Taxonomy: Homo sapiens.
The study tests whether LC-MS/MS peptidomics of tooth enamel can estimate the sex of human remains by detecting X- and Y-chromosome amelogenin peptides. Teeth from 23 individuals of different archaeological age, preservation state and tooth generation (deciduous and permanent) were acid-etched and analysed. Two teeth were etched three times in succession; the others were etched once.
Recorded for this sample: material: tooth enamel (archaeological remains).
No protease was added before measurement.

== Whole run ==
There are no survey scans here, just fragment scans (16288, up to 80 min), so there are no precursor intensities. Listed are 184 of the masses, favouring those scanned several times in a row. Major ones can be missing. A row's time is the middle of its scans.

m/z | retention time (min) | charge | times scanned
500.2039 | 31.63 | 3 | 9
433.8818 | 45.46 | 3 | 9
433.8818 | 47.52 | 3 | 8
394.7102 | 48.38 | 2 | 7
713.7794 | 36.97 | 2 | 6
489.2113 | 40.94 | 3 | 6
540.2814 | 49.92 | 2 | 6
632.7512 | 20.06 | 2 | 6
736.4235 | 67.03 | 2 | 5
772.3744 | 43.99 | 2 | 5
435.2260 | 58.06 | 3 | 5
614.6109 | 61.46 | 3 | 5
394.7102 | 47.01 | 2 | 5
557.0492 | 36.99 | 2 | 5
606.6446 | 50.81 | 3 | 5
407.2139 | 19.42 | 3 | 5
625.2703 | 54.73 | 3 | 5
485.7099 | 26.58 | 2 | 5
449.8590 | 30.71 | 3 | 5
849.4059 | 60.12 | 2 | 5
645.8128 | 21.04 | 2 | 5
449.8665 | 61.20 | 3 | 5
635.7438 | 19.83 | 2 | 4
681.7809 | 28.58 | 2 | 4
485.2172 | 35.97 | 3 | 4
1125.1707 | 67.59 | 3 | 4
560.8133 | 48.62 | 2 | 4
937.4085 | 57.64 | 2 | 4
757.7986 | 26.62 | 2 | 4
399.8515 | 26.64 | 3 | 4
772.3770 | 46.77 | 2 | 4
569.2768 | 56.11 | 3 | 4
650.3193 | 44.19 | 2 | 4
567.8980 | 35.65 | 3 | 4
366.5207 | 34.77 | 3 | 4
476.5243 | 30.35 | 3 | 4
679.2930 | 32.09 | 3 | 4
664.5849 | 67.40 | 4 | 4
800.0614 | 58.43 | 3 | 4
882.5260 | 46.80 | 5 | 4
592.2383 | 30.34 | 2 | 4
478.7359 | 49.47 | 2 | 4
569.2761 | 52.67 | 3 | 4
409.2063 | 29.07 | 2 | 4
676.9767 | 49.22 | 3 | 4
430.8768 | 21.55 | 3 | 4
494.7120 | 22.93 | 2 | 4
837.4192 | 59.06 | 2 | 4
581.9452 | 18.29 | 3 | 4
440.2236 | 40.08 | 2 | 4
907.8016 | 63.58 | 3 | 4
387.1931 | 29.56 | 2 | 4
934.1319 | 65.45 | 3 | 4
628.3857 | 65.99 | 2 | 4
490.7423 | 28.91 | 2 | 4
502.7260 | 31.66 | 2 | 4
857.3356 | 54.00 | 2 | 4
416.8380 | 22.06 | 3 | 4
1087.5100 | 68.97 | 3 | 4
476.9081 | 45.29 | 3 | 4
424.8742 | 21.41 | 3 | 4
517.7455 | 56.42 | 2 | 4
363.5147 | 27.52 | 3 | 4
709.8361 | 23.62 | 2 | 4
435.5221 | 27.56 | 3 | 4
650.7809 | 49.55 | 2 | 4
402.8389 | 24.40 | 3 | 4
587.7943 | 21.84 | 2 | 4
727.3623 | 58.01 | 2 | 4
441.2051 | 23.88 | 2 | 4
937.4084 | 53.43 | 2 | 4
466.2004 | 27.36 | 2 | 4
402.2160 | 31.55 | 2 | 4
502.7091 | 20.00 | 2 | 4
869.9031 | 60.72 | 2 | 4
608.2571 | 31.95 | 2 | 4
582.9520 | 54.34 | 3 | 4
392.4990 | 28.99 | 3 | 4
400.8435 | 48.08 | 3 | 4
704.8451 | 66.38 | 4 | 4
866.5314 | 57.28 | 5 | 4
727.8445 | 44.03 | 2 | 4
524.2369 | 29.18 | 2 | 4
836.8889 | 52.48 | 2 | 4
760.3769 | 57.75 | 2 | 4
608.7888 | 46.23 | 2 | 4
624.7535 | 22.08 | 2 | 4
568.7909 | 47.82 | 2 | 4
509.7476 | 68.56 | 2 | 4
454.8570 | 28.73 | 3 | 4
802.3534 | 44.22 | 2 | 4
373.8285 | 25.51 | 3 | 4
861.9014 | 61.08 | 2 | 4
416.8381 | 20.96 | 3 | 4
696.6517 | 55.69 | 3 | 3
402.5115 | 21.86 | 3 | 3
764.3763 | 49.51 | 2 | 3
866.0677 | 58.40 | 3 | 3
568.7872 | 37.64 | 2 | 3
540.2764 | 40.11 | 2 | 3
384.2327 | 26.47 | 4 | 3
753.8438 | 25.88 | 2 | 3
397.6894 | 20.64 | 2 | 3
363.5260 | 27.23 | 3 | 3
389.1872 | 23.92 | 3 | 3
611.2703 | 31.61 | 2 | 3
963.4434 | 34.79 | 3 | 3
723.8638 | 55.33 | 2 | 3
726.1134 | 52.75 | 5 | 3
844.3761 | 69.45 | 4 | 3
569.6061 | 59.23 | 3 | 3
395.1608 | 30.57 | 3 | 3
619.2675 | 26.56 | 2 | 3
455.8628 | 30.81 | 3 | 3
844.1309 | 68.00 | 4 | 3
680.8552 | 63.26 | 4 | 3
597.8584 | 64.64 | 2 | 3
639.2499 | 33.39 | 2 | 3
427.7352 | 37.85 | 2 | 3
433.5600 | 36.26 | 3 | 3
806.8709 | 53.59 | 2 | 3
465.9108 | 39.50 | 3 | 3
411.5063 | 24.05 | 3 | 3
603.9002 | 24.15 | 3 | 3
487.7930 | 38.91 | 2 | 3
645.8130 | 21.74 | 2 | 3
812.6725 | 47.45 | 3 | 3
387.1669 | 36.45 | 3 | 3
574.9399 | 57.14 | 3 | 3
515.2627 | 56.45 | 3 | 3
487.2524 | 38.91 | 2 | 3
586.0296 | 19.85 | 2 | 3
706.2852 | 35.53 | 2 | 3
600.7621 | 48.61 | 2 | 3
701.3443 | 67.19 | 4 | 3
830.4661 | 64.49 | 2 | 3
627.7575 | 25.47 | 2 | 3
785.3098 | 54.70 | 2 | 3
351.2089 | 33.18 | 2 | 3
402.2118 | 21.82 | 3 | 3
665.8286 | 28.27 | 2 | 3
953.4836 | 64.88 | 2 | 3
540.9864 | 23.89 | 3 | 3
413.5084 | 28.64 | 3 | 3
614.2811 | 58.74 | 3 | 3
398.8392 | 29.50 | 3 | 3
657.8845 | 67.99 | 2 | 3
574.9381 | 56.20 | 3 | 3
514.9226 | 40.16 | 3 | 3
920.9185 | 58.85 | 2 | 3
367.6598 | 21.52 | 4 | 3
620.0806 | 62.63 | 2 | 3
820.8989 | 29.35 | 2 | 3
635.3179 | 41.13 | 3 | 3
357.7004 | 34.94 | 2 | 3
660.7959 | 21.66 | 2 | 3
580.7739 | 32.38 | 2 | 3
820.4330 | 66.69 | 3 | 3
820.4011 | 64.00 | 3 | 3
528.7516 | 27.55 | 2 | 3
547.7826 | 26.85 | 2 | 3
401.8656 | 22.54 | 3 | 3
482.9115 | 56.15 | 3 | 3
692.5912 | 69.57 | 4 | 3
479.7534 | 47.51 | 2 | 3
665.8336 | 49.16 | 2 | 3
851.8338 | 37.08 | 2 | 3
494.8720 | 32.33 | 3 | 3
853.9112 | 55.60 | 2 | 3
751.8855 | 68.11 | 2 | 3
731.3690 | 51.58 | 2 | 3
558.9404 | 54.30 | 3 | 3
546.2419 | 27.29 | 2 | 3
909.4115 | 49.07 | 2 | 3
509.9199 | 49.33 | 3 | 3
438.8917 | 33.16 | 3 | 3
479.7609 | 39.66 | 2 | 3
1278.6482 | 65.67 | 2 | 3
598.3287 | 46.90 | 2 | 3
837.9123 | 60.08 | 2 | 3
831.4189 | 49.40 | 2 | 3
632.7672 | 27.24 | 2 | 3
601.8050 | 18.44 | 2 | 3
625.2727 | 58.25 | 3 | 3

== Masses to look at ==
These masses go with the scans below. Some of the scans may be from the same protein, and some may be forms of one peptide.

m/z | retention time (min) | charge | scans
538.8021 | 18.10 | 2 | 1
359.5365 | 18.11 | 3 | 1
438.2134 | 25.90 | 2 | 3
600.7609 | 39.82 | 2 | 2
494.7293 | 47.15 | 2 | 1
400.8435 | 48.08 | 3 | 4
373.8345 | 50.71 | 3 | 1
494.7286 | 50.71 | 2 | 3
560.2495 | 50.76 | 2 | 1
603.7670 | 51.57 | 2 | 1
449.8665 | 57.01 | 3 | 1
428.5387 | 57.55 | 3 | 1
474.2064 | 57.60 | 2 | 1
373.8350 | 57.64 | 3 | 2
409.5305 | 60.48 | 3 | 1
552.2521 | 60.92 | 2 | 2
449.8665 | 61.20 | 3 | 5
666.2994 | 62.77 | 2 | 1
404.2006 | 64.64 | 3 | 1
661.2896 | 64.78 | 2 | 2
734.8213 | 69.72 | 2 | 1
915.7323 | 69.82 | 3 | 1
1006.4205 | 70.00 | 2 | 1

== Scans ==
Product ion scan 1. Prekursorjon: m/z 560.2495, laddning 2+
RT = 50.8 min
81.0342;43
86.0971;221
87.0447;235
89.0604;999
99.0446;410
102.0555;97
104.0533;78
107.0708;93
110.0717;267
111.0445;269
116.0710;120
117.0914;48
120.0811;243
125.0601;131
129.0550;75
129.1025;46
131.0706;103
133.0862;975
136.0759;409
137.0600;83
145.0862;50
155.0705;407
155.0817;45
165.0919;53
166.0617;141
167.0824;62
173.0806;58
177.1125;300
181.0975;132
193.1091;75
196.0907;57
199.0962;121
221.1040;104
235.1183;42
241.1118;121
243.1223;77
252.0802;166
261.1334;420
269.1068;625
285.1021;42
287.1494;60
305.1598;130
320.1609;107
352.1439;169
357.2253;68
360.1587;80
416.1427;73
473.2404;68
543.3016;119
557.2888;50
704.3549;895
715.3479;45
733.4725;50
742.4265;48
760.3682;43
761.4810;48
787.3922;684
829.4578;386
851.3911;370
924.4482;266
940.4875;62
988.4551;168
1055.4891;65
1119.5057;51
Sequence: MHM[+15.9949]PRMPGF
Est. probability: 98%
Source protein: Enamelin (ENAM, Q9NRM1)
Peak identities: 320.1609 (y3+) | 704.3549 (y6+) | 851.3911 (y7+) | 988.4551 (y8+) | 269.1068 (b2+) | 416.1427 (b3+) | 787.3922 (y7-CH4SO+) | 924.4482 (y8-CH4SO+) | 352.1439 (b3-CH4SO+) | 241.1118 (a2+) | 104.0533 (imm(M)) | 110.0717 (imm(H)) | 120.0811 (imm(F))

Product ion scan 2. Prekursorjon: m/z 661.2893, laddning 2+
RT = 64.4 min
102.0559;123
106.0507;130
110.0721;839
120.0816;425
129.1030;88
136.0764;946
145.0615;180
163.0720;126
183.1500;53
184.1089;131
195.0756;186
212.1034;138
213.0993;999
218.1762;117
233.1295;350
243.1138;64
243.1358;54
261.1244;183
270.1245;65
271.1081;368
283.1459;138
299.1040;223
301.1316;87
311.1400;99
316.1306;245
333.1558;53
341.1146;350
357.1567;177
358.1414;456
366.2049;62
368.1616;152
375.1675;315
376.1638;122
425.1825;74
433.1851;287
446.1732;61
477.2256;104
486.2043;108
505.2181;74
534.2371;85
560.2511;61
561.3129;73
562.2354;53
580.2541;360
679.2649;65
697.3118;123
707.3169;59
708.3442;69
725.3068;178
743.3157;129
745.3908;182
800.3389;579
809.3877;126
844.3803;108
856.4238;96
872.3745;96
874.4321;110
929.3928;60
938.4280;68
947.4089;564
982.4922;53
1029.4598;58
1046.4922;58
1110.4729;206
Sequence: NPYFGYFGYHG
Est. probability: 99%
Source protein: Enamelin (ENAM, Q9NRM1)
Peak identities: 213.0993 (y2+) | 376.1638 (y3+) | 433.1851 (y4+) | 580.2541 (y5+) | 743.3157 (y6+) | 800.3389 (y7+) | 947.4089 (y8+) | 1110.4729 (y9+) | 212.1034 (b2+) | 375.1675 (b3+) | 195.0756 (b2-NH3+) | 357.1567 (b3-H2O+) | 358.1414 (b3-NH3+) | 562.2354 (b5-NH3+) | 929.3928 (b8-NH3+) | 184.1089 (a2+) | 233.1295 (int PY-CO) | 261.1244 (int PY) | 283.1459 (int YF-CO) | 301.1316 (int YH) | 311.1400 (int YF) | 368.1616 (int YFG) | 425.1825 (int GYFG) | 505.2181 (int FGYH) | 110.0721 (imm(H)) | 120.0816 (imm(F)) | 136.0764 (imm(Y))

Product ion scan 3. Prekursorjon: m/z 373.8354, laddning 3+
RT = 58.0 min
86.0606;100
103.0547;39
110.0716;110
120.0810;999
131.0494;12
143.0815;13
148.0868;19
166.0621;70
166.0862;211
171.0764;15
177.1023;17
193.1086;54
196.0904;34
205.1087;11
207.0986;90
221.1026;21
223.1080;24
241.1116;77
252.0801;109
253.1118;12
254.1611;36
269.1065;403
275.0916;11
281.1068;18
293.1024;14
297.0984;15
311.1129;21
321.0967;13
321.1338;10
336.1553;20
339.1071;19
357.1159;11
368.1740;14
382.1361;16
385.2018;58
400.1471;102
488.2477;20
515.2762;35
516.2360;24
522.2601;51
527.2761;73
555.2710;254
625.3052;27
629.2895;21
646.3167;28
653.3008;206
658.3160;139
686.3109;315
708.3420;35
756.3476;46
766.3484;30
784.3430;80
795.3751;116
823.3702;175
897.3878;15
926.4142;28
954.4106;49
Sequence: MHMPRMP[+15.9949]GF
Est. probability: 75%
Also possible: MHMPRM[+15.9949]PGF, 25%
The doubt is over which residue is modified.
Source protein: Enamelin (ENAM, Q9NRM1)
Peak identities under the best match: 166.0862 (y1+) | 223.1080 (y2+) | 336.1553 (y3+) | 269.1065 (b2+) | 400.1471 (b3+) | 653.3008 (b5+) | 784.3430 (b6+) | 897.3878 (b7+) | 954.4106 (b8+) | 382.1361 (b3-H2O+) | 241.1116 (a2+) | 625.3052 (a5+) | 756.3476 (a6+) | 926.4142 (a8+) | 143.0815 (int P[+15.9949]G-CO) | 171.0764 (int P[+15.9949]G) | 254.1611 (int PR) | 385.2018 (int MPR) | 522.2601 (int HMPR) | 555.2710 (int PRMP[+15.9949]G) | 110.0716 (imm(H)) | 120.0810 (imm(F))

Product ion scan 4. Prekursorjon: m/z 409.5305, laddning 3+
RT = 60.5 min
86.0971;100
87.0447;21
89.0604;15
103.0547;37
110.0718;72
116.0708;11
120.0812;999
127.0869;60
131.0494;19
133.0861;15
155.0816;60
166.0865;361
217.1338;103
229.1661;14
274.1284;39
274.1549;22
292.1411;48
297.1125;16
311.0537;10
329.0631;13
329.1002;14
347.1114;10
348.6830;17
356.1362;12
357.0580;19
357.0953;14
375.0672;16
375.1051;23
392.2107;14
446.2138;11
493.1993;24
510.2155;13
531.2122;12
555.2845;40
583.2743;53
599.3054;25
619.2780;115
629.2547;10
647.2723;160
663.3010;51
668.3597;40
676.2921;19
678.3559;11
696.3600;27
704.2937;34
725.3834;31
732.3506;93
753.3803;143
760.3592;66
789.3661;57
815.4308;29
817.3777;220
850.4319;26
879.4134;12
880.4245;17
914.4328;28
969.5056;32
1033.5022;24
Sequence: GPHM[+15.9949]AHLGPFF
Est. probability: 99%
Source protein: Enamelin (ENAM, Q9NRM1)
Peak identities: 166.0865 (y1+) | 155.0816 (b2+) | 292.1411 (b3+) | 510.2155 (b5+) | 647.2723 (b6+) | 760.3592 (b7+) | 817.3777 (b8+) | 914.4328 (b9+) | 274.1284 (b3-H2O+) | 446.2138 (b5-CH4SO+) | 583.2743 (b6-CH4SO+) | 696.3600 (b7-CH4SO+) | 753.3803 (b8-CH4SO+) | 850.4319 (b9-CH4SO+) | 127.0869 (a2+) | 619.2780 (a6+) | 356.1362 (int HM[+15.9949]A) | 493.1993 (int HM[+15.9949]AH) | 86.0971 (imm(L/I)) | 110.0718 (imm(H)) | 120.0812 (imm(F))

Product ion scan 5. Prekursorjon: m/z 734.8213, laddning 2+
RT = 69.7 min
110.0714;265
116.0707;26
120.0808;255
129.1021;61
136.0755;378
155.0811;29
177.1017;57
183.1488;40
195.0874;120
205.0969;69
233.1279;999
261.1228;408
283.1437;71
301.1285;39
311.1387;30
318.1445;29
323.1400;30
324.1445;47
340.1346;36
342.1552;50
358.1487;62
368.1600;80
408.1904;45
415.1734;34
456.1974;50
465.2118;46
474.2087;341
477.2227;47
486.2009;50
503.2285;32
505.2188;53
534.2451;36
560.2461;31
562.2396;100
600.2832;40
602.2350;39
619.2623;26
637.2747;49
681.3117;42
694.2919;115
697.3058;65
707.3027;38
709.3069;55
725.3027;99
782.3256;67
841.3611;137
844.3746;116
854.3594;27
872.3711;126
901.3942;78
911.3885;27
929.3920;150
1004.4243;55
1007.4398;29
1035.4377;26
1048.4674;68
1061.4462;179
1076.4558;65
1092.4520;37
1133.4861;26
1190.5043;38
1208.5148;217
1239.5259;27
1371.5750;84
Sequence: PYFGYFGYHGFGG
Est. probability: 99%
Source protein: Enamelin (ENAM, Q9NRM1)
Peak identities: 474.2087 (y5+) | 637.2747 (y6+) | 694.2919 (y7+) | 841.3611 (y8+) | 1004.4243 (y9+) | 1061.4462 (y10+) | 1208.5148 (y11+) | 1371.5750 (y12+) | 261.1228 (b2+) | 408.1904 (b3+) | 465.2118 (b4+) | 697.3058 (b12++) | 233.1279 (a2+) | 177.1017 (int FG-CO) | 195.0874 (int HG) | 205.0969 (int FG) | 283.1437 (int YF-CO) | 301.1285 (int YH) | 311.1387 (int YF) | 342.1552 (int HGF) | 358.1487 (int GYH) | 368.1600 (int YFG) | 415.1734 (int GYHG) | 505.2188 (int FGYH) | 110.0714 (imm(H)) | 120.0808 (imm(F)) | 136.0755 (imm(Y))

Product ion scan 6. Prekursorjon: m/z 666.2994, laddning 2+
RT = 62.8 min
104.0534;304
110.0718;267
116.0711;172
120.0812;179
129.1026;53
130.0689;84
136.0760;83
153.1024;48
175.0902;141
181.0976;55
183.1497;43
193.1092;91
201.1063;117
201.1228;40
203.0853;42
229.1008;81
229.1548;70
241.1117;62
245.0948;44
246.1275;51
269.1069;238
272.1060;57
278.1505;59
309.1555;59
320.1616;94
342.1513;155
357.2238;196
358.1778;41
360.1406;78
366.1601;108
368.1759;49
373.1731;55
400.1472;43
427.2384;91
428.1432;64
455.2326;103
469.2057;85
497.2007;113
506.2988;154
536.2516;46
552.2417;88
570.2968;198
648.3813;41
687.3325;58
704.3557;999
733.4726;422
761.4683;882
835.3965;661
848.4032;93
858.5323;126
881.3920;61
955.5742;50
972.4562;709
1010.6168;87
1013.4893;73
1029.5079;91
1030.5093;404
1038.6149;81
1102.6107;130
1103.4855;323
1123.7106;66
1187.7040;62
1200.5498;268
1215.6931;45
Compared with scan 1, the neutral mass is about 212.10 Da heavier. Shared peaks include that scan's y3+ and y6+. Moved by the same mass: scan 1's y8+ to 1200.5498 (y10+ here).
Sequence: MPMHMPRMPGF
Est. probability: 99%
Source protein: Enamelin (ENAM, Q9NRM1)
Peak identities: 320.1616 (y3+) | 704.3557 (y6+) | 835.3965 (y7+) | 972.4562 (y8+) | 1200.5498 (y10+) | 229.1008 (b2+) | 360.1406 (b3+) | 497.2007 (b4+) | 881.3920 (b7+) | 687.3325 (y6-NH3+) | 201.1063 (a2+) | 469.2057 (a4+) | 241.1117 (int MH-CO) | 269.1069 (int MH) | 366.1601 (int PMH) | 400.1472 (int MHM) | 104.0534 (imm(M)) | 110.0718 (imm(H)) | 120.0812 (imm(F))

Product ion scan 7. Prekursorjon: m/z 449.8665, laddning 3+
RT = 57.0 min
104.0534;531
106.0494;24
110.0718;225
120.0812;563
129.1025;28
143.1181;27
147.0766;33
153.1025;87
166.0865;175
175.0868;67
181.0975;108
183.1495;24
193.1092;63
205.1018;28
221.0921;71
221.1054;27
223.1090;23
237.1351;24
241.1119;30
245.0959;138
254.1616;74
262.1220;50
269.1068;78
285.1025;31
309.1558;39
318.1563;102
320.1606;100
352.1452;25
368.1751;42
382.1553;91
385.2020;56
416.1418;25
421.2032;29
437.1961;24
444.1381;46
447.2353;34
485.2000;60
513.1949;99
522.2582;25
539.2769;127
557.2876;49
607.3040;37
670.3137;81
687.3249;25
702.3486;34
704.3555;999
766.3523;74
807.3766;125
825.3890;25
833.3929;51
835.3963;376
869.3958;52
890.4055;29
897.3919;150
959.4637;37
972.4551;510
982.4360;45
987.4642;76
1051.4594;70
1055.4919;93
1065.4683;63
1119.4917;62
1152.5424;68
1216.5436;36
Compared with scan 6, the neutral mass is about 15.99 Da heavier. Shared peaks include scan 6's y3+, y6+, y7+ and y8+. Shifted by that mass: scan 6's b2+ to 245.0959, b4+ to 513.1949, b7+ to 897.3919.
Sequence: M[+15.9949]PMHMPRMPGF
Est. probability: 70%
Also possible: MPM[+15.9949]HMPRMPGF, 25%
The doubt is over which residue is modified.
Source protein: Enamelin (ENAM, Q9NRM1)
Peak identities under the best match: 166.0865 (y1+) | 223.1090 (y2+) | 320.1606 (y3+) | 607.3040 (y5+) | 704.3555 (y6+) | 835.3963 (y7+) | 972.4551 (y8+) | 245.0959 (b2+) | 513.1949 (b4+) | 897.3919 (b7+) | 687.3249 (y6-NH3+) | 181.0975 (b2-CH4SO+) | 833.3929 (b7-CH4SO+) | 485.2000 (a4+) | 869.3958 (a7+) | 241.1119 (int MH-CO) | 254.1616 (int PR) | 269.1068 (int MH) | 385.2020 (int MPR) | 522.2582 (int HMPR) | 539.2769 (int PRMPG) | 104.0534 (imm(M)) | 110.0718 (imm(H)) | 120.0812 (imm(F))

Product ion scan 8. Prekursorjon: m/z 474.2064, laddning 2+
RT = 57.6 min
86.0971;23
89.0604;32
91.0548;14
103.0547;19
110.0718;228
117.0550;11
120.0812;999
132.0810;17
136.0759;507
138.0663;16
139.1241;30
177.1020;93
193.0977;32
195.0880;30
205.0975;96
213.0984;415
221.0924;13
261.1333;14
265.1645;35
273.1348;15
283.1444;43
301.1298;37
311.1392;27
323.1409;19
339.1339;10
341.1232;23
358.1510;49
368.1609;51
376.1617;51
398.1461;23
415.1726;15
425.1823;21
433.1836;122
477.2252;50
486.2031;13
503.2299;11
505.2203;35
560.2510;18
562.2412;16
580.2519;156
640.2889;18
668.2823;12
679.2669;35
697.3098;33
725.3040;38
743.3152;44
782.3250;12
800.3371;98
Compared with scan 2, the neutral mass is about 374.17 Da lighter. Recurring here: scan 2's y2+, y3+, y4+, y5+, y6+ and y7+.
Sequence: FGYFGYHG
Est. probability: 99%
Source protein: Enamelin (ENAM, Q9NRM1)
Peak identities: 213.0984 (y2+) | 376.1617 (y3+) | 433.1836 (y4+) | 580.2519 (y5+) | 743.3152 (y6+) | 800.3371 (y7+) | 205.0975 (b2+) | 368.1609 (b3+) | 195.0880 (y2-H2O+) | 358.1510 (y3-H2O+) | 415.1726 (y4-H2O+) | 177.1020 (a2+) | 193.0977 (int GY-CO) | 221.0924 (int GY) | 273.1348 (int YH-CO) | 283.1444 (int YF-CO) | 301.1298 (int YH) | 311.1392 (int YF) | 425.1823 (int GYFG) | 505.2203 (int FGYH) | 110.0718 (imm(H)) | 120.0812 (imm(F)) | 136.0759 (imm(Y))

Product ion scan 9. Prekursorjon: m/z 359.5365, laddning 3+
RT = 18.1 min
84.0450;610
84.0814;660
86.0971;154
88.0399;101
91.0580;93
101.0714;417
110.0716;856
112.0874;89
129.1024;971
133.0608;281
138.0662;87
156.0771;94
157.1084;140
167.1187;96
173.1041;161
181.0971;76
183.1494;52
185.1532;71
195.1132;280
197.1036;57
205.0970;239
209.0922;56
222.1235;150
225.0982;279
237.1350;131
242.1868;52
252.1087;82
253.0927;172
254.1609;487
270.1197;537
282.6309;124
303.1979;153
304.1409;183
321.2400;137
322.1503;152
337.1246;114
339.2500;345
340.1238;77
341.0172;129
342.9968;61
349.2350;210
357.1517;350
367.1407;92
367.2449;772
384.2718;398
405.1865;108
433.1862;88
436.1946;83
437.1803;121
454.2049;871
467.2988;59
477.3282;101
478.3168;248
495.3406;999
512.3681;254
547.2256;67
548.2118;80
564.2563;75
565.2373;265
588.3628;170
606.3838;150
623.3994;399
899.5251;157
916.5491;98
Sequence: RPLKQPSHN
Est. probability: 99%
Source protein: Enamelin (ENAM, Q9NRM1)
Peak identities: 133.0608 (y1+) | 270.1197 (y2+) | 357.1517 (y3+) | 454.2049 (y4+) | 254.1609 (b2+) | 367.2449 (b3+) | 495.3406 (b4+) | 623.3994 (b5+) | 252.1087 (y2-H2O+) | 253.0927 (y2-NH3+) | 340.1238 (y3-NH3+) | 436.1946 (y4-H2O+) | 437.1803 (y4-NH3+) | 564.2563 (y5-H2O+) | 565.2373 (y5-NH3+) | 282.6309 (y5-H2O++) | 237.1350 (b2-NH3+) | 349.2350 (b3-H2O+) | 477.3282 (b4-H2O+) | 478.3168 (b4-NH3+) | 303.1979 (b5-H2O++) | 339.2500 (a3+) | 197.1036 (int SH-CO) | 225.0982 (int SH) | 242.1868 (int LK) | 304.1409 (int PSH-H2O) | 322.1503 (int PSH) | 467.2988 (int PLKQ) | 84.0450 (imm(Q-NH3)) | 84.0814 (imm(K-NH3)) | 86.0971 (imm(L/I)) | 101.0714 (imm(Q)) | 110.0716 (imm(H)) | 112.0874 (imm(R-NH3))

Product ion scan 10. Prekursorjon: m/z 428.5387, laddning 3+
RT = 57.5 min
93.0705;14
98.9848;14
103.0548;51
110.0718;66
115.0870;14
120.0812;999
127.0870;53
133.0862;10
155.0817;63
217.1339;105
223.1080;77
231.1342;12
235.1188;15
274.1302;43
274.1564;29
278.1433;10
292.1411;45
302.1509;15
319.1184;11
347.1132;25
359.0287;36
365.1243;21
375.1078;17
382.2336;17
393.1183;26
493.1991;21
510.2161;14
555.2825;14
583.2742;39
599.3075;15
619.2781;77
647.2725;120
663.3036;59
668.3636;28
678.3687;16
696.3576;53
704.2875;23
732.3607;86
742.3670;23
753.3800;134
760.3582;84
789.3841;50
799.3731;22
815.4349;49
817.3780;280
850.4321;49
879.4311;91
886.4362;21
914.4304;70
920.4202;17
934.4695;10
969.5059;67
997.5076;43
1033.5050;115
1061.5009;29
Relative to scan 4, the neutral mass is about 57.02 Da heavier. Shared peaks include scan 4's b2+, b3+, b5+, b6+, b7+, b8+ and b9+. Shifted by that mass: scan 4's y1+ to 223.1080 (y2+ here).
Sequence: GPHM[+15.9949]AHLGPFFG
Est. probability: 99%
Source protein: Enamelin (ENAM, Q9NRM1)
Peak identities: 223.1080 (y2+) | 155.0817 (b2+) | 292.1411 (b3+) | 510.2161 (b5+) | 647.2725 (b6+) | 760.3582 (b7+) | 817.3780 (b8+) | 914.4304 (b9+) | 1061.5009 (b10+) | 274.1302 (b3-H2O+) | 583.2742 (b6-CH4SO+) | 696.3576 (b7-CH4SO+) | 753.3800 (b8-CH4SO+) | 799.3731 (b8-H2O+) | 850.4321 (b9-CH4SO+) | 997.5076 (b10-CH4SO+) | 127.0870 (a2+) | 619.2781 (a6+) | 732.3607 (a7+) | 789.3841 (a8+) | 886.4362 (a9+) | 1033.5050 (a10+) | 235.1188 (int PH) | 302.1509 (int GPF) | 493.1991 (int HM[+15.9949]AH) | 110.0718 (imm(H)) | 120.0812 (imm(F))

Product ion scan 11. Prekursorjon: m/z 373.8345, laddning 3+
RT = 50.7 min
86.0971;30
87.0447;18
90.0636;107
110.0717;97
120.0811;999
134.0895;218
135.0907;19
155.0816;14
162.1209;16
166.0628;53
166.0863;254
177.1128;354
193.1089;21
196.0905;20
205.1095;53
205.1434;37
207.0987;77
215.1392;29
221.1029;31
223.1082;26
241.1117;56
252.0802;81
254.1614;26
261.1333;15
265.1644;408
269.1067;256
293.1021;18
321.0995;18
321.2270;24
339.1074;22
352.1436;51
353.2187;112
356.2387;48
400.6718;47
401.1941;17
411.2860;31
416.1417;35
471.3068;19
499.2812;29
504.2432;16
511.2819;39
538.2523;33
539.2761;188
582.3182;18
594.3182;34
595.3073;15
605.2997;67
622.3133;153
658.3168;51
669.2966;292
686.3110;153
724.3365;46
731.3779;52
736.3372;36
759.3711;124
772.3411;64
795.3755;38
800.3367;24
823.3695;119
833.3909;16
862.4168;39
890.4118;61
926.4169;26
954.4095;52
Sequence: MHM[+15.9949]PRMPGF
Est. probability: 98%
Source protein: Enamelin (ENAM, Q9NRM1)
Peak identities: 166.0863 (y1+) | 223.1082 (y2+) | 269.1067 (b2+) | 416.1417 (b3+) | 669.2966 (b5+) | 800.3367 (b6+) | 400.6718 (b6++) | 954.4095 (b8+) | 352.1436 (b3-CH4SO+) | 605.2997 (b5-CH4SO+) | 736.3372 (b6-CH4SO+) | 833.3909 (b7-CH4SO+) | 890.4118 (b8-CH4SO+) | 241.1117 (a2+) | 772.3411 (a6+) | 926.4169 (a8+) | 401.1941 (int M[+15.9949]PR) | 538.2523 (int HM[+15.9949]PR) | 539.2761 (int PRMPG) | 110.0717 (imm(H)) | 120.0811 (imm(F))

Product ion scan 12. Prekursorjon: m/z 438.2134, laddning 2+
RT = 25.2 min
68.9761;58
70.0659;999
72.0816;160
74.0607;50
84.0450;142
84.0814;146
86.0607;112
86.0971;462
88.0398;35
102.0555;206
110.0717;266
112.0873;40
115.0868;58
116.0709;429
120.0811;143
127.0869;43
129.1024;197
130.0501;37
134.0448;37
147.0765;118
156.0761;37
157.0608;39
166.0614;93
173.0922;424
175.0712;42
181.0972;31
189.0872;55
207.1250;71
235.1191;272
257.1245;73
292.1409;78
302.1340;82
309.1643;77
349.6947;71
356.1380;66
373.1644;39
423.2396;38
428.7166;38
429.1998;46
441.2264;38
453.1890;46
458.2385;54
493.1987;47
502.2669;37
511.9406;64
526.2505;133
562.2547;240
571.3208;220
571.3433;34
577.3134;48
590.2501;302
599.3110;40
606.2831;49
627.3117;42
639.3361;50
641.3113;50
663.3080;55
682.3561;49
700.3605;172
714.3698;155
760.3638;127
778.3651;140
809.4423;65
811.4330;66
Sequence: PHM[+15.9949]AHLGP
Est. probability: 99%
Source protein: Enamelin (ENAM, Q9NRM1)
Peak identities: 116.0709 (y1+) | 173.0922 (y2+) | 423.2396 (y4+) | 641.3113 (y6+) | 778.3651 (y7+) | 235.1191 (b2+) | 453.1890 (b4+) | 590.2501 (b5+) | 760.3638 (b7+) | 577.3134 (y6-CH4SO+) | 714.3698 (y7-CH4SO+) | 526.2505 (b5-CH4SO+) | 639.3361 (b6-CH4SO+) | 207.1250 (a2+) | 562.2547 (a5+) | 356.1380 (int HM[+15.9949]A) | 493.1987 (int HM[+15.9949]AH) | 70.0659 (imm(P)) | 86.0971 (imm(L/I)) | 110.0717 (imm(H))

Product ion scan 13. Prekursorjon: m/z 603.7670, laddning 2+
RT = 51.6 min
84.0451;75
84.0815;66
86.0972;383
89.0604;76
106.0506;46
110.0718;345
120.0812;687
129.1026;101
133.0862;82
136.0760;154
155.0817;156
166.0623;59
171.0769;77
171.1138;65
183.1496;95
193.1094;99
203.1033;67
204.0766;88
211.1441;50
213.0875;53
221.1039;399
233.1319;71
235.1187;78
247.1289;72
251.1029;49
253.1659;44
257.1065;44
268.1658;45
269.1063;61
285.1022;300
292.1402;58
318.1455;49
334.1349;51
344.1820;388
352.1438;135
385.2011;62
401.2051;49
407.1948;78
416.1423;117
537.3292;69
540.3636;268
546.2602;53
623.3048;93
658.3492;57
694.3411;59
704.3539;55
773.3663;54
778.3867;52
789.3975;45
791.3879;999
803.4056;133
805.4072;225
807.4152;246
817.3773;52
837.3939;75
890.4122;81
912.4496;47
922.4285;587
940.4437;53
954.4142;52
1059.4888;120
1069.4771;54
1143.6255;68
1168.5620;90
Compared with scan 1, the neutral mass is about 87.04 Da heavier. Shared peaks include that scan's b3+. Shifted by that mass: that scan's y3+ to 407.1948 (y4+ here), y6+ to 791.3879 (y7+ here).
Sequence: M[+15.9949]HMPRMPGFS
Est. probability: 99%
Source protein: Enamelin (ENAM, Q9NRM1)
Peak identities: 106.0506 (y1+) | 407.1948 (y4+) | 694.3411 (y6+) | 791.3879 (y7+) | 922.4285 (y8+) | 1059.4888 (y9+) | 285.1022 (b2+) | 416.1423 (b3+) | 954.4142 (b8+) | 221.1039 (b2-CH4SO+) | 352.1438 (b3-CH4SO+) | 890.4122 (b8-CH4SO+) | 257.1065 (a2+) | 155.0817 (int PG) | 269.1063 (int HM) | 385.2011 (int MPR) | 110.0718 (imm(H)) | 120.0812 (imm(F))

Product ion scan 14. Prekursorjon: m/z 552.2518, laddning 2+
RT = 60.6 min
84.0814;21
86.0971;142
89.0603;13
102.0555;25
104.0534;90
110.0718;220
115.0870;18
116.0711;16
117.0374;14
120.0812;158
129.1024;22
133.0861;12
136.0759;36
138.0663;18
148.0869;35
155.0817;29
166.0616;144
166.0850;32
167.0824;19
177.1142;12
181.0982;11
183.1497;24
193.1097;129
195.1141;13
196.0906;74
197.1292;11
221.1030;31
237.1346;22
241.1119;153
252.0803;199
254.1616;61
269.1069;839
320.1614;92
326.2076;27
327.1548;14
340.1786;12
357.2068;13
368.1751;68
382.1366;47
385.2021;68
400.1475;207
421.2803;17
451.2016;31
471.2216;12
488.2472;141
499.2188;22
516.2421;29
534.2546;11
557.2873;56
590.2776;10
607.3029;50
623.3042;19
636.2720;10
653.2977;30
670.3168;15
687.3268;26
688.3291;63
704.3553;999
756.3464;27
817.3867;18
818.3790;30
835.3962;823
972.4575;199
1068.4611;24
Against scan 11, the neutral mass is about 15.99 Da lighter. The peaks in common include scan 11's b2+ and y1+. Shifted by that mass: that scan's b3+ to 400.1475, b5+ to 653.2977.
Sequence: MHMPRMPGF
Est. probability: 99%
Source protein: Enamelin (ENAM, Q9NRM1)
Peak identities: 166.0850 (y1+) | 320.1614 (y3+) | 451.2016 (y4+) | 607.3029 (y5+) | 704.3553 (y6+) | 835.3962 (y7+) | 972.4575 (y8+) | 269.1069 (b2+) | 400.1475 (b3+) | 653.2977 (b5+) | 327.1548 (b5++) | 590.2776 (y5-NH3+) | 687.3268 (y6-NH3+) | 382.1366 (b3-H2O+) | 636.2720 (b5-NH3+) | 241.1119 (a2+) | 155.0817 (int PG) | 254.1616 (int PR) | 385.2021 (int MPR) | 516.2421 (int MPRM) | 104.0534 (imm(M)) | 110.0718 (imm(H)) | 120.0812 (imm(F))

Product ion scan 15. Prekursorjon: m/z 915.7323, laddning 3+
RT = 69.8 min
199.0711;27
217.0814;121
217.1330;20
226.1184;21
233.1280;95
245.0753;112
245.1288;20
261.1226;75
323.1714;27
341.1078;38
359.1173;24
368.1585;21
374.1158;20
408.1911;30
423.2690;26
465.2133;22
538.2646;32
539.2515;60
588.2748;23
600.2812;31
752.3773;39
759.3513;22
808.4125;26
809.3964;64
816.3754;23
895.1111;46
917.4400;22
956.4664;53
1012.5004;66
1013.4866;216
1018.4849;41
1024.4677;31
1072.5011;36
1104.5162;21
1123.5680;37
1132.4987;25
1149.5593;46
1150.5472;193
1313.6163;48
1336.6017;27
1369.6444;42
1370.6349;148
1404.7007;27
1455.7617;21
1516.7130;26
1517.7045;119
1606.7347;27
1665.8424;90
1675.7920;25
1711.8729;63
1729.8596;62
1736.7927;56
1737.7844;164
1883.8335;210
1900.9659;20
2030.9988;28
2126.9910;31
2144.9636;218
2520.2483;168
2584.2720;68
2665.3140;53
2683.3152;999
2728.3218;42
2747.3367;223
Sequence: NEEGGNPYFGYFGYHGFGGRPPYY
Est. probability: 99%
Source protein: Enamelin (ENAM, Q9NRM1)
Peak identities: 539.2515 (y4+) | 752.3773 (y6+) | 809.3964 (y7+) | 956.4664 (y8+) | 1013.4866 (y9+) | 1150.5472 (y10+) | 1313.6163 (y11+) | 1370.6349 (y12+) | 1517.7045 (y13+) | 759.3513 (y13++) | 1737.7844 (y15+) | 1024.4677 (y17++) | 2144.9636 (y18+) | 408.1911 (int PYF) | 465.2133 (int PYFG)

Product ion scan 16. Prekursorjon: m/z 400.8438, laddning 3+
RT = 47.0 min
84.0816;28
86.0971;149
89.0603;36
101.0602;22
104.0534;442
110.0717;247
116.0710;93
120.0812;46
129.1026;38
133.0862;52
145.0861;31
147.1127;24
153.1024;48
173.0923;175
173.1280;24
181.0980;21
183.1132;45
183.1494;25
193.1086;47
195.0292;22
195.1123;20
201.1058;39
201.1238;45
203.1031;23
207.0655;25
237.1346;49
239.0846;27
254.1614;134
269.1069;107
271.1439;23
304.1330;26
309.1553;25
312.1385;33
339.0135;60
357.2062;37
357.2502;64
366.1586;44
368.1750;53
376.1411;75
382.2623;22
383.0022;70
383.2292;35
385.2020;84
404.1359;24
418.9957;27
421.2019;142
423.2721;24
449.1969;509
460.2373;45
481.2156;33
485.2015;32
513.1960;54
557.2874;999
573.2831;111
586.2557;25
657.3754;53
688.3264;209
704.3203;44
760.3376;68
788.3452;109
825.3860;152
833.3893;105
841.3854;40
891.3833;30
Sequence: M[+15.9949]PMHMPRMPG
Est. probability: 60%
Also possible: MPM[+15.9949]HMPRMPG, 40%
The doubt is over which residue is modified.
Source protein: Enamelin (ENAM, Q9NRM1)
Peak identities under the best match: 173.0923 (y2+) | 304.1330 (y3+) | 460.2373 (y4+) | 557.2874 (y5+) | 688.3264 (y6+) | 825.3860 (y7+) | 513.1960 (b4+) | 449.1969 (b7++) | 181.0980 (b2-CH4SO+) | 312.1385 (b3-CH4SO+) | 833.3893 (b7-CH4SO+) | 485.2015 (a4+) | 254.1614 (int PR) | 269.1069 (int MH) | 366.1586 (int PMH) | 385.2020 (int MPR) | 104.0534 (imm(M)) | 110.0717 (imm(H))

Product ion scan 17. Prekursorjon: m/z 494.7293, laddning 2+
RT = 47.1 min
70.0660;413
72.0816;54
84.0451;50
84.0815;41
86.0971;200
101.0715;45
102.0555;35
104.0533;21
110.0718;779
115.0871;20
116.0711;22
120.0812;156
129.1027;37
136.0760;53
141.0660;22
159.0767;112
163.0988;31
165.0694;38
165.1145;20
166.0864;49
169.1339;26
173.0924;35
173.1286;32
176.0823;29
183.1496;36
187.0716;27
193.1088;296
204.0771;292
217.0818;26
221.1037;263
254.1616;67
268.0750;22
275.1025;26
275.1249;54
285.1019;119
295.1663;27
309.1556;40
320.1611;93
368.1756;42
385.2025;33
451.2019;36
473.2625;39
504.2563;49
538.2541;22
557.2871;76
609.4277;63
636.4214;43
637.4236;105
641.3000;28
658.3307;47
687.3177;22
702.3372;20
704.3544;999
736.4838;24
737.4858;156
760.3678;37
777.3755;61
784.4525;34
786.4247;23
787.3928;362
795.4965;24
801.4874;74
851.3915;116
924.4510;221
Against scan 11, this peptide measures about 131.04 Da lighter. Recurring here: that scan's y1+. Moved by the same mass: scan 11's b3+ to 285.1019 (b2+ here), b5+ to 538.2541 (b4+ here).
Sequence: HM[+15.9949]PRMPGF
Est. probability: 98%
Source protein: Enamelin (ENAM, Q9NRM1)
Peak identities: 166.0864 (y1+) | 320.1611 (y3+) | 451.2019 (y4+) | 704.3544 (y6+) | 851.3915 (y7+) | 285.1019 (b2+) | 538.2541 (b4+) | 787.3928 (y7-CH4SO+) | 221.1037 (b2-CH4SO+) | 254.1616 (int PR) | 385.2025 (int PRM) | 70.0660 (imm(P)) | 104.0533 (imm(M)) | 110.0718 (imm(H)) | 120.0812 (imm(F))

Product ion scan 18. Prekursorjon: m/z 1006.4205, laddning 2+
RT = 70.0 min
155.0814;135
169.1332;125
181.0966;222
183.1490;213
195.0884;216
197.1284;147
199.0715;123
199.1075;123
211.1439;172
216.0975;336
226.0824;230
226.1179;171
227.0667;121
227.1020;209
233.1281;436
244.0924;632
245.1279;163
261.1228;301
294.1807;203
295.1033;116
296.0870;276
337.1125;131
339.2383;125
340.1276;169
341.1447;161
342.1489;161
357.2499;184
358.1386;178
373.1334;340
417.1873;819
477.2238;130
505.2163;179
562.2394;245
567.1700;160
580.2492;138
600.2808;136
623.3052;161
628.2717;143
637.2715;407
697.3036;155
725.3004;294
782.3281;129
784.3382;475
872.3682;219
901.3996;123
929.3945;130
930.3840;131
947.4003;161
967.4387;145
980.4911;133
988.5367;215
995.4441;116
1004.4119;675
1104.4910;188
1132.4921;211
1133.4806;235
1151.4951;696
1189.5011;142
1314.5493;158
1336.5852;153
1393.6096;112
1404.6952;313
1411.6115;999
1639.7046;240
Against scan 15, the neutral mass is about 733.35 Da lighter. Shifted by that mass: that scan's y10+ to 417.1873 (y4+ here), y12+ to 637.2715 (y6+ here), y13+ to 784.3382 (y7+ here), y18+ to 1411.6115 (y12+ here).
Sequence: NEEGGNPYFGYFGYHGFG
Est. probability: 99%
Source protein: Enamelin (ENAM, Q9NRM1)
Peak identities: 417.1873 (y4+) | 580.2492 (y5+) | 637.2715 (y6+) | 784.3382 (y7+) | 947.4003 (y8+) | 1004.4119 (y9+) | 1151.4951 (y10+) | 1314.5493 (y11+) | 1411.6115 (y12+) | 1639.7046 (y15+) | 244.0924 (b2+) | 373.1334 (b3+) | 226.0824 (b2-H2O+) | 227.0667 (b2-NH3+) | 216.0975 (a2+) | 195.0884 (int HG) | 233.1281 (int PY-CO) | 261.1228 (int PY) | 505.2163 (int FGYH) | 628.2717 (int PYFGY)

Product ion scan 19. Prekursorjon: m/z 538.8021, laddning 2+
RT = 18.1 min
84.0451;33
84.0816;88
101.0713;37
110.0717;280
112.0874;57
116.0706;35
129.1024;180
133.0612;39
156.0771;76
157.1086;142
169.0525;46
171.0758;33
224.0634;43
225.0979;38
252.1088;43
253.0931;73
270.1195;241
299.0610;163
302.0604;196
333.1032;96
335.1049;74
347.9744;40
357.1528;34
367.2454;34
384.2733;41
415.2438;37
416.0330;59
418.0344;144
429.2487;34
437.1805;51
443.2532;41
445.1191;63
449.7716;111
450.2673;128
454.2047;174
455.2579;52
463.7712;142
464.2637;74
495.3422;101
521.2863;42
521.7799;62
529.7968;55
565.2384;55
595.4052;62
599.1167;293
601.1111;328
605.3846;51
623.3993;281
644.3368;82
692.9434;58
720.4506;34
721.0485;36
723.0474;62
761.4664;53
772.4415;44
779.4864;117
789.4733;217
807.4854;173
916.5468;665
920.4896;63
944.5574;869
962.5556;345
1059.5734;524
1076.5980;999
The same neutral mass as scan 9, at another charge and at about the same time. The peaks in common include scan 9's b3+, b4+, b5+, y1+, y2+, y3+ and y4+.
Sequence: RPLKQPSHN
Est. probability: 99%
Source protein: Enamelin (ENAM, Q9NRM1)
Peak identities: 133.0612 (y1+) | 270.1195 (y2+) | 357.1528 (y3+) | 454.2047 (y4+) | 920.4896 (y8+) | 367.2454 (b3+) | 495.3422 (b4+) | 623.3993 (b5+) | 720.4506 (b6+) | 807.4854 (b7+) | 252.1088 (y2-H2O+) | 253.0931 (y2-NH3+) | 437.1805 (y4-NH3+) | 565.2384 (y5-NH3+) | 605.3846 (b5-H2O+) | 789.4733 (b7-H2O+) | 463.7712 (b8-H2O++) | 464.2637 (b8-NH3++) | 595.4052 (a5+) | 779.4864 (a7+) | 529.7968 (p-H2O++) | 1076.5980 (p+) | 84.0451 (imm(Q-NH3)) | 84.0816 (imm(K-NH3)) | 101.0713 (imm(Q)) | 110.0717 (imm(H)) | 112.0874 (imm(R-NH3))

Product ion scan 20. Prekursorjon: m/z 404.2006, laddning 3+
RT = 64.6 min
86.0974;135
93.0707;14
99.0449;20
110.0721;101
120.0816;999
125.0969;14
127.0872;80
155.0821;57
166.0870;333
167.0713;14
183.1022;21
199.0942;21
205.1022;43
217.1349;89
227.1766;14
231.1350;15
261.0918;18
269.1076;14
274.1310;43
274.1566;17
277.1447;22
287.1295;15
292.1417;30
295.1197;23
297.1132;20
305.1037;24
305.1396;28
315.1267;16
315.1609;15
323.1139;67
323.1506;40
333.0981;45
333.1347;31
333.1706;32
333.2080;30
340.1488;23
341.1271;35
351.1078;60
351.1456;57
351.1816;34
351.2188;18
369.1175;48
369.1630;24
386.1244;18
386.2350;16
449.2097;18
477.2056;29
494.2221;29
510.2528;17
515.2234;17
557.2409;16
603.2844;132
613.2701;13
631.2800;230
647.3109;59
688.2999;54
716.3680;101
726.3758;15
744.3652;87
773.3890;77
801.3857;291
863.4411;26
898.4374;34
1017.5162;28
Relative to scan 4, the neutral mass is about 15.99 Da lighter. Recurring here: that scan's b2+, b3+ and y1+. Moved by the same mass: scan 4's b5+ to 494.2221, b6+ to 631.2800, b7+ to 744.3652, b8+ to 801.3857, b9+ to 898.4374.
Sequence: GPHMAHLGPFF
Est. probability: 99%
Source protein: Enamelin (ENAM, Q9NRM1)
Peak identities: 166.0870 (y1+) | 155.0821 (b2+) | 292.1417 (b3+) | 494.2221 (b5+) | 631.2800 (b6+) | 744.3652 (b7+) | 801.3857 (b8+) | 898.4374 (b9+) | 274.1310 (b3-H2O+) | 613.2701 (b6-H2O+) | 127.0872 (a2+) | 603.2844 (a6+) | 716.3680 (a7+) | 773.3890 (a8+) | 269.1076 (int HM) | 477.2056 (int HMAH) | 86.0974 (imm(L/I)) | 110.0721 (imm(H)) | 120.0816 (imm(F))

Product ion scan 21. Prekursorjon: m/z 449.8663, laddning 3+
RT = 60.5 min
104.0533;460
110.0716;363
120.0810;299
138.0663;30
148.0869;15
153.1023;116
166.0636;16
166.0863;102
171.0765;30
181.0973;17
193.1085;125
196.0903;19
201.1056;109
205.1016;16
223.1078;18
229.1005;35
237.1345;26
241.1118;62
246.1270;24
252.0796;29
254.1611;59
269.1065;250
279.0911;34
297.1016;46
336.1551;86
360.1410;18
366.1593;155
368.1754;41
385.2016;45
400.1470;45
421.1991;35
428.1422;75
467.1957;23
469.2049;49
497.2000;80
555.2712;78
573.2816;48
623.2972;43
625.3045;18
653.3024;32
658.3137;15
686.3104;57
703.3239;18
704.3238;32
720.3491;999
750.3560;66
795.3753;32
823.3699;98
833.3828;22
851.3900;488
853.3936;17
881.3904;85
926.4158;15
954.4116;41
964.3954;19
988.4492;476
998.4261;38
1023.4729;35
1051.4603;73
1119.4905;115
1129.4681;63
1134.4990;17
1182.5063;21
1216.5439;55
Relative to scan 6, the neutral mass is about 15.99 Da heavier. Shared peaks include scan 6's b2+, b3+, b4+ and b7+. Moved by the same mass: that scan's y6+ to 720.3491, y7+ to 851.3900, y8+ to 988.4492, y10+ to 1216.5439.
Sequence: MPMHMPRM[+15.9949]PGF
Est. probability: 75%
Also possible: MPMHMPRMP[+15.9949]GF, 25%
The doubt is over which residue is modified.
Source protein: Enamelin (ENAM, Q9NRM1)
Peak identities under the best match: 166.0863 (y1+) | 223.1078 (y2+) | 467.1957 (y4+) | 623.2972 (y5+) | 720.3491 (y6+) | 851.3900 (y7+) | 988.4492 (y8+) | 1119.4905 (y9+) | 1216.5439 (y10+) | 229.1005 (b2+) | 360.1410 (b3+) | 497.2000 (b4+) | 881.3904 (b7+) | 1182.5063 (b10+) | 703.3239 (y6-NH3+) | 201.1056 (a2+) | 469.2049 (a4+) | 853.3936 (a7+) | 241.1118 (int MH-CO) | 254.1611 (int PR) | 269.1065 (int MH) | 366.1593 (int PMH) | 385.2016 (int MPR) | 400.1470 (int MHM) | 555.2712 (int PRM[+15.9949]PG) | 750.3560 (int PMHMPR) | 104.0533 (imm(M)) | 110.0716 (imm(H)) | 120.0810 (imm(F))

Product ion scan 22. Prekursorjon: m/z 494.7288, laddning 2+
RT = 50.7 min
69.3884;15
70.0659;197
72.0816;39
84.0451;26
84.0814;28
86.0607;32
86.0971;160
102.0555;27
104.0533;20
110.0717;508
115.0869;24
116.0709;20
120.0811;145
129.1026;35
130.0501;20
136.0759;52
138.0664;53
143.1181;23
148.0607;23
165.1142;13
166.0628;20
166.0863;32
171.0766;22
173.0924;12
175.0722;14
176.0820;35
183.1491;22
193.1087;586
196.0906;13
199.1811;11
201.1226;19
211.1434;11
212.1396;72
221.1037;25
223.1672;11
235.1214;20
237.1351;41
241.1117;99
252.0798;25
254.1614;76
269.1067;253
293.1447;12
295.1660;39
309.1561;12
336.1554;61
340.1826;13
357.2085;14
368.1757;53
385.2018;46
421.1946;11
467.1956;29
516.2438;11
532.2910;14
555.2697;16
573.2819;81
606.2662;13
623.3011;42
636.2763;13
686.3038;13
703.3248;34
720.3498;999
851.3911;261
Sequence: HMPRM[+15.9949]PGF
Est. probability: 50%
Also possible: HMPRMP[+15.9949]GF, 45%
The doubt is over which residue is modified.
Source protein: Enamelin (ENAM, Q9NRM1)
Peak identities under the best match: 166.0863 (y1+) | 467.1956 (y4+) | 623.3011 (y5+) | 720.3498 (y6+) | 851.3911 (y7+) | 269.1067 (b2+) | 606.2662 (y5-NH3+) | 703.3248 (y6-NH3+) | 241.1117 (a2+) | 254.1614 (int PR) | 385.2018 (int MPR) | 555.2697 (int PRM[+15.9949]PG) | 70.0659 (imm(P)) | 104.0533 (imm(M)) | 110.0717 (imm(H)) | 120.0811 (imm(F))

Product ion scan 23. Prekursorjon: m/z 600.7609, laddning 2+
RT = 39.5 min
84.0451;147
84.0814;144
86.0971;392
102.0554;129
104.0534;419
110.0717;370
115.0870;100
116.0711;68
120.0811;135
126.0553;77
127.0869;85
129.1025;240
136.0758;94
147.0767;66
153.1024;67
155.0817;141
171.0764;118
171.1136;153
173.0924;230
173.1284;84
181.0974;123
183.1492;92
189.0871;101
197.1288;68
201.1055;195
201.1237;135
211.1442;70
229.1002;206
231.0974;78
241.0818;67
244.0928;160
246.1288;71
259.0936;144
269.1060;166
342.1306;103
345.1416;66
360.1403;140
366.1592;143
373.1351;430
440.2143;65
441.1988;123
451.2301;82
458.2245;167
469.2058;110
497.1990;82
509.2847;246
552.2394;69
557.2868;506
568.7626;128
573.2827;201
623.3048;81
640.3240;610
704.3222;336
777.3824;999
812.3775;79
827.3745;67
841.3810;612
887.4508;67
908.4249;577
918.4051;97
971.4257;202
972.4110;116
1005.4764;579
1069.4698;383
Against scan 6, the neutral mass is about 131.08 Da lighter. Shared peaks include scan 6's b2+, b3+ and b4+. Moved by the same mass: scan 6's y6+ to 573.2827 (y5+ here), y7+ to 704.3222 (y6+ here), y8+ to 841.3810 (y7+ here), y10+ to 1069.4698 (y9+ here).
Sequence: MPMHMPRM[+15.9949]PG
Est. probability: 90%
Also possible: MPMHM[+15.9949]PRMPG, 10%
The doubt is over which residue is modified.
Source protein: Enamelin (ENAM, Q9NRM1)
Peak identities under the best match: 173.0924 (y2+) | 573.2827 (y5+) | 704.3222 (y6+) | 841.3810 (y7+) | 972.4110 (y8+) | 1069.4698 (y9+) | 229.1002 (b2+) | 360.1403 (b3+) | 497.1990 (b4+) | 441.1988 (b7++) | 155.0817 (y2-H2O+) | 509.2847 (y5-CH4SO+) | 640.3240 (y6-CH4SO+) | 777.3824 (y7-CH4SO+) | 908.4249 (y8-CH4SO+) | 1005.4764 (y9-CH4SO+) | 342.1306 (b3-H2O+) | 201.1055 (a2+) | 469.2058 (a4+) | 568.7626 (p-CH4SO++) | 366.1592 (int PMH) | 104.0534 (imm(M)) | 110.0717 (imm(H))

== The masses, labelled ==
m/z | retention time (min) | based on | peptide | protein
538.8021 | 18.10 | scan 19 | RPLKQPSHN | ENAM
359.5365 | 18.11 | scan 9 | RPLKQPSHN | ENAM
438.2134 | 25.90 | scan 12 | PHM[+15.9949]AHLGP | ENAM
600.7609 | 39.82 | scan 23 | MPMHMPRM[+15.9949]PG (site uncertain) | ENAM
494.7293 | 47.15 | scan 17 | HM[+15.9949]PRMPGF | ENAM
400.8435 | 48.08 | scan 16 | M[+15.9949]PMHMPRMPG (site uncertain) | ENAM
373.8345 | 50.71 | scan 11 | MHM[+15.9949]PRMPGF | ENAM
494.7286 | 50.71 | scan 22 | HMPRM[+15.9949]PGF (site uncertain) | ENAM
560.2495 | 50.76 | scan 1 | MHM[+15.9949]PRMPGF | ENAM
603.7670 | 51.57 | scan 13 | M[+15.9949]HMPRMPGFS | ENAM
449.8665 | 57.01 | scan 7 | M[+15.9949]PMHMPRMPGF (site uncertain) | ENAM
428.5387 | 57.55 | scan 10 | GPHM[+15.9949]AHLGPFFG | ENAM
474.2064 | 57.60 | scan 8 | FGYFGYHG | ENAM
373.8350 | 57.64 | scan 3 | MHMPRMP[+15.9949]GF (site uncertain) | ENAM
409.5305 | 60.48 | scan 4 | GPHM[+15.9949]AHLGPFF | ENAM
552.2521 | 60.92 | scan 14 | MHMPRMPGF | ENAM
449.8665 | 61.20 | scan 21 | MPMHMPRM[+15.9949]PGF (site uncertain) | ENAM
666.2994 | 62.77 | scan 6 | MPMHMPRMPGF | ENAM
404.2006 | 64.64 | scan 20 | GPHMAHLGPFF | ENAM
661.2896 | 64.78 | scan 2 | NPYFGYFGYHG | ENAM
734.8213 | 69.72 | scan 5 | PYFGYFGYHGFGG | ENAM
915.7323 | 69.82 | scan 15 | NEEGGNPYFGYFGYHGFGGRPPYY | ENAM
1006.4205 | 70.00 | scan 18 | NEEGGNPYFGYFGYHGFG | ENAM

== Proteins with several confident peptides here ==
- Scans 1, 2, 3, 4, 5, 6, 7, 8, 9, 10, 11, 12, 13, 14, 15, 16, 17, 18, 19, 20, 21, 22 and 23: 14 peptides of Enamelin (ENAM, Q9NRM1). These scans cover residues 40-51, 68-79, 137-145 and 192-215 of its 1142 residues.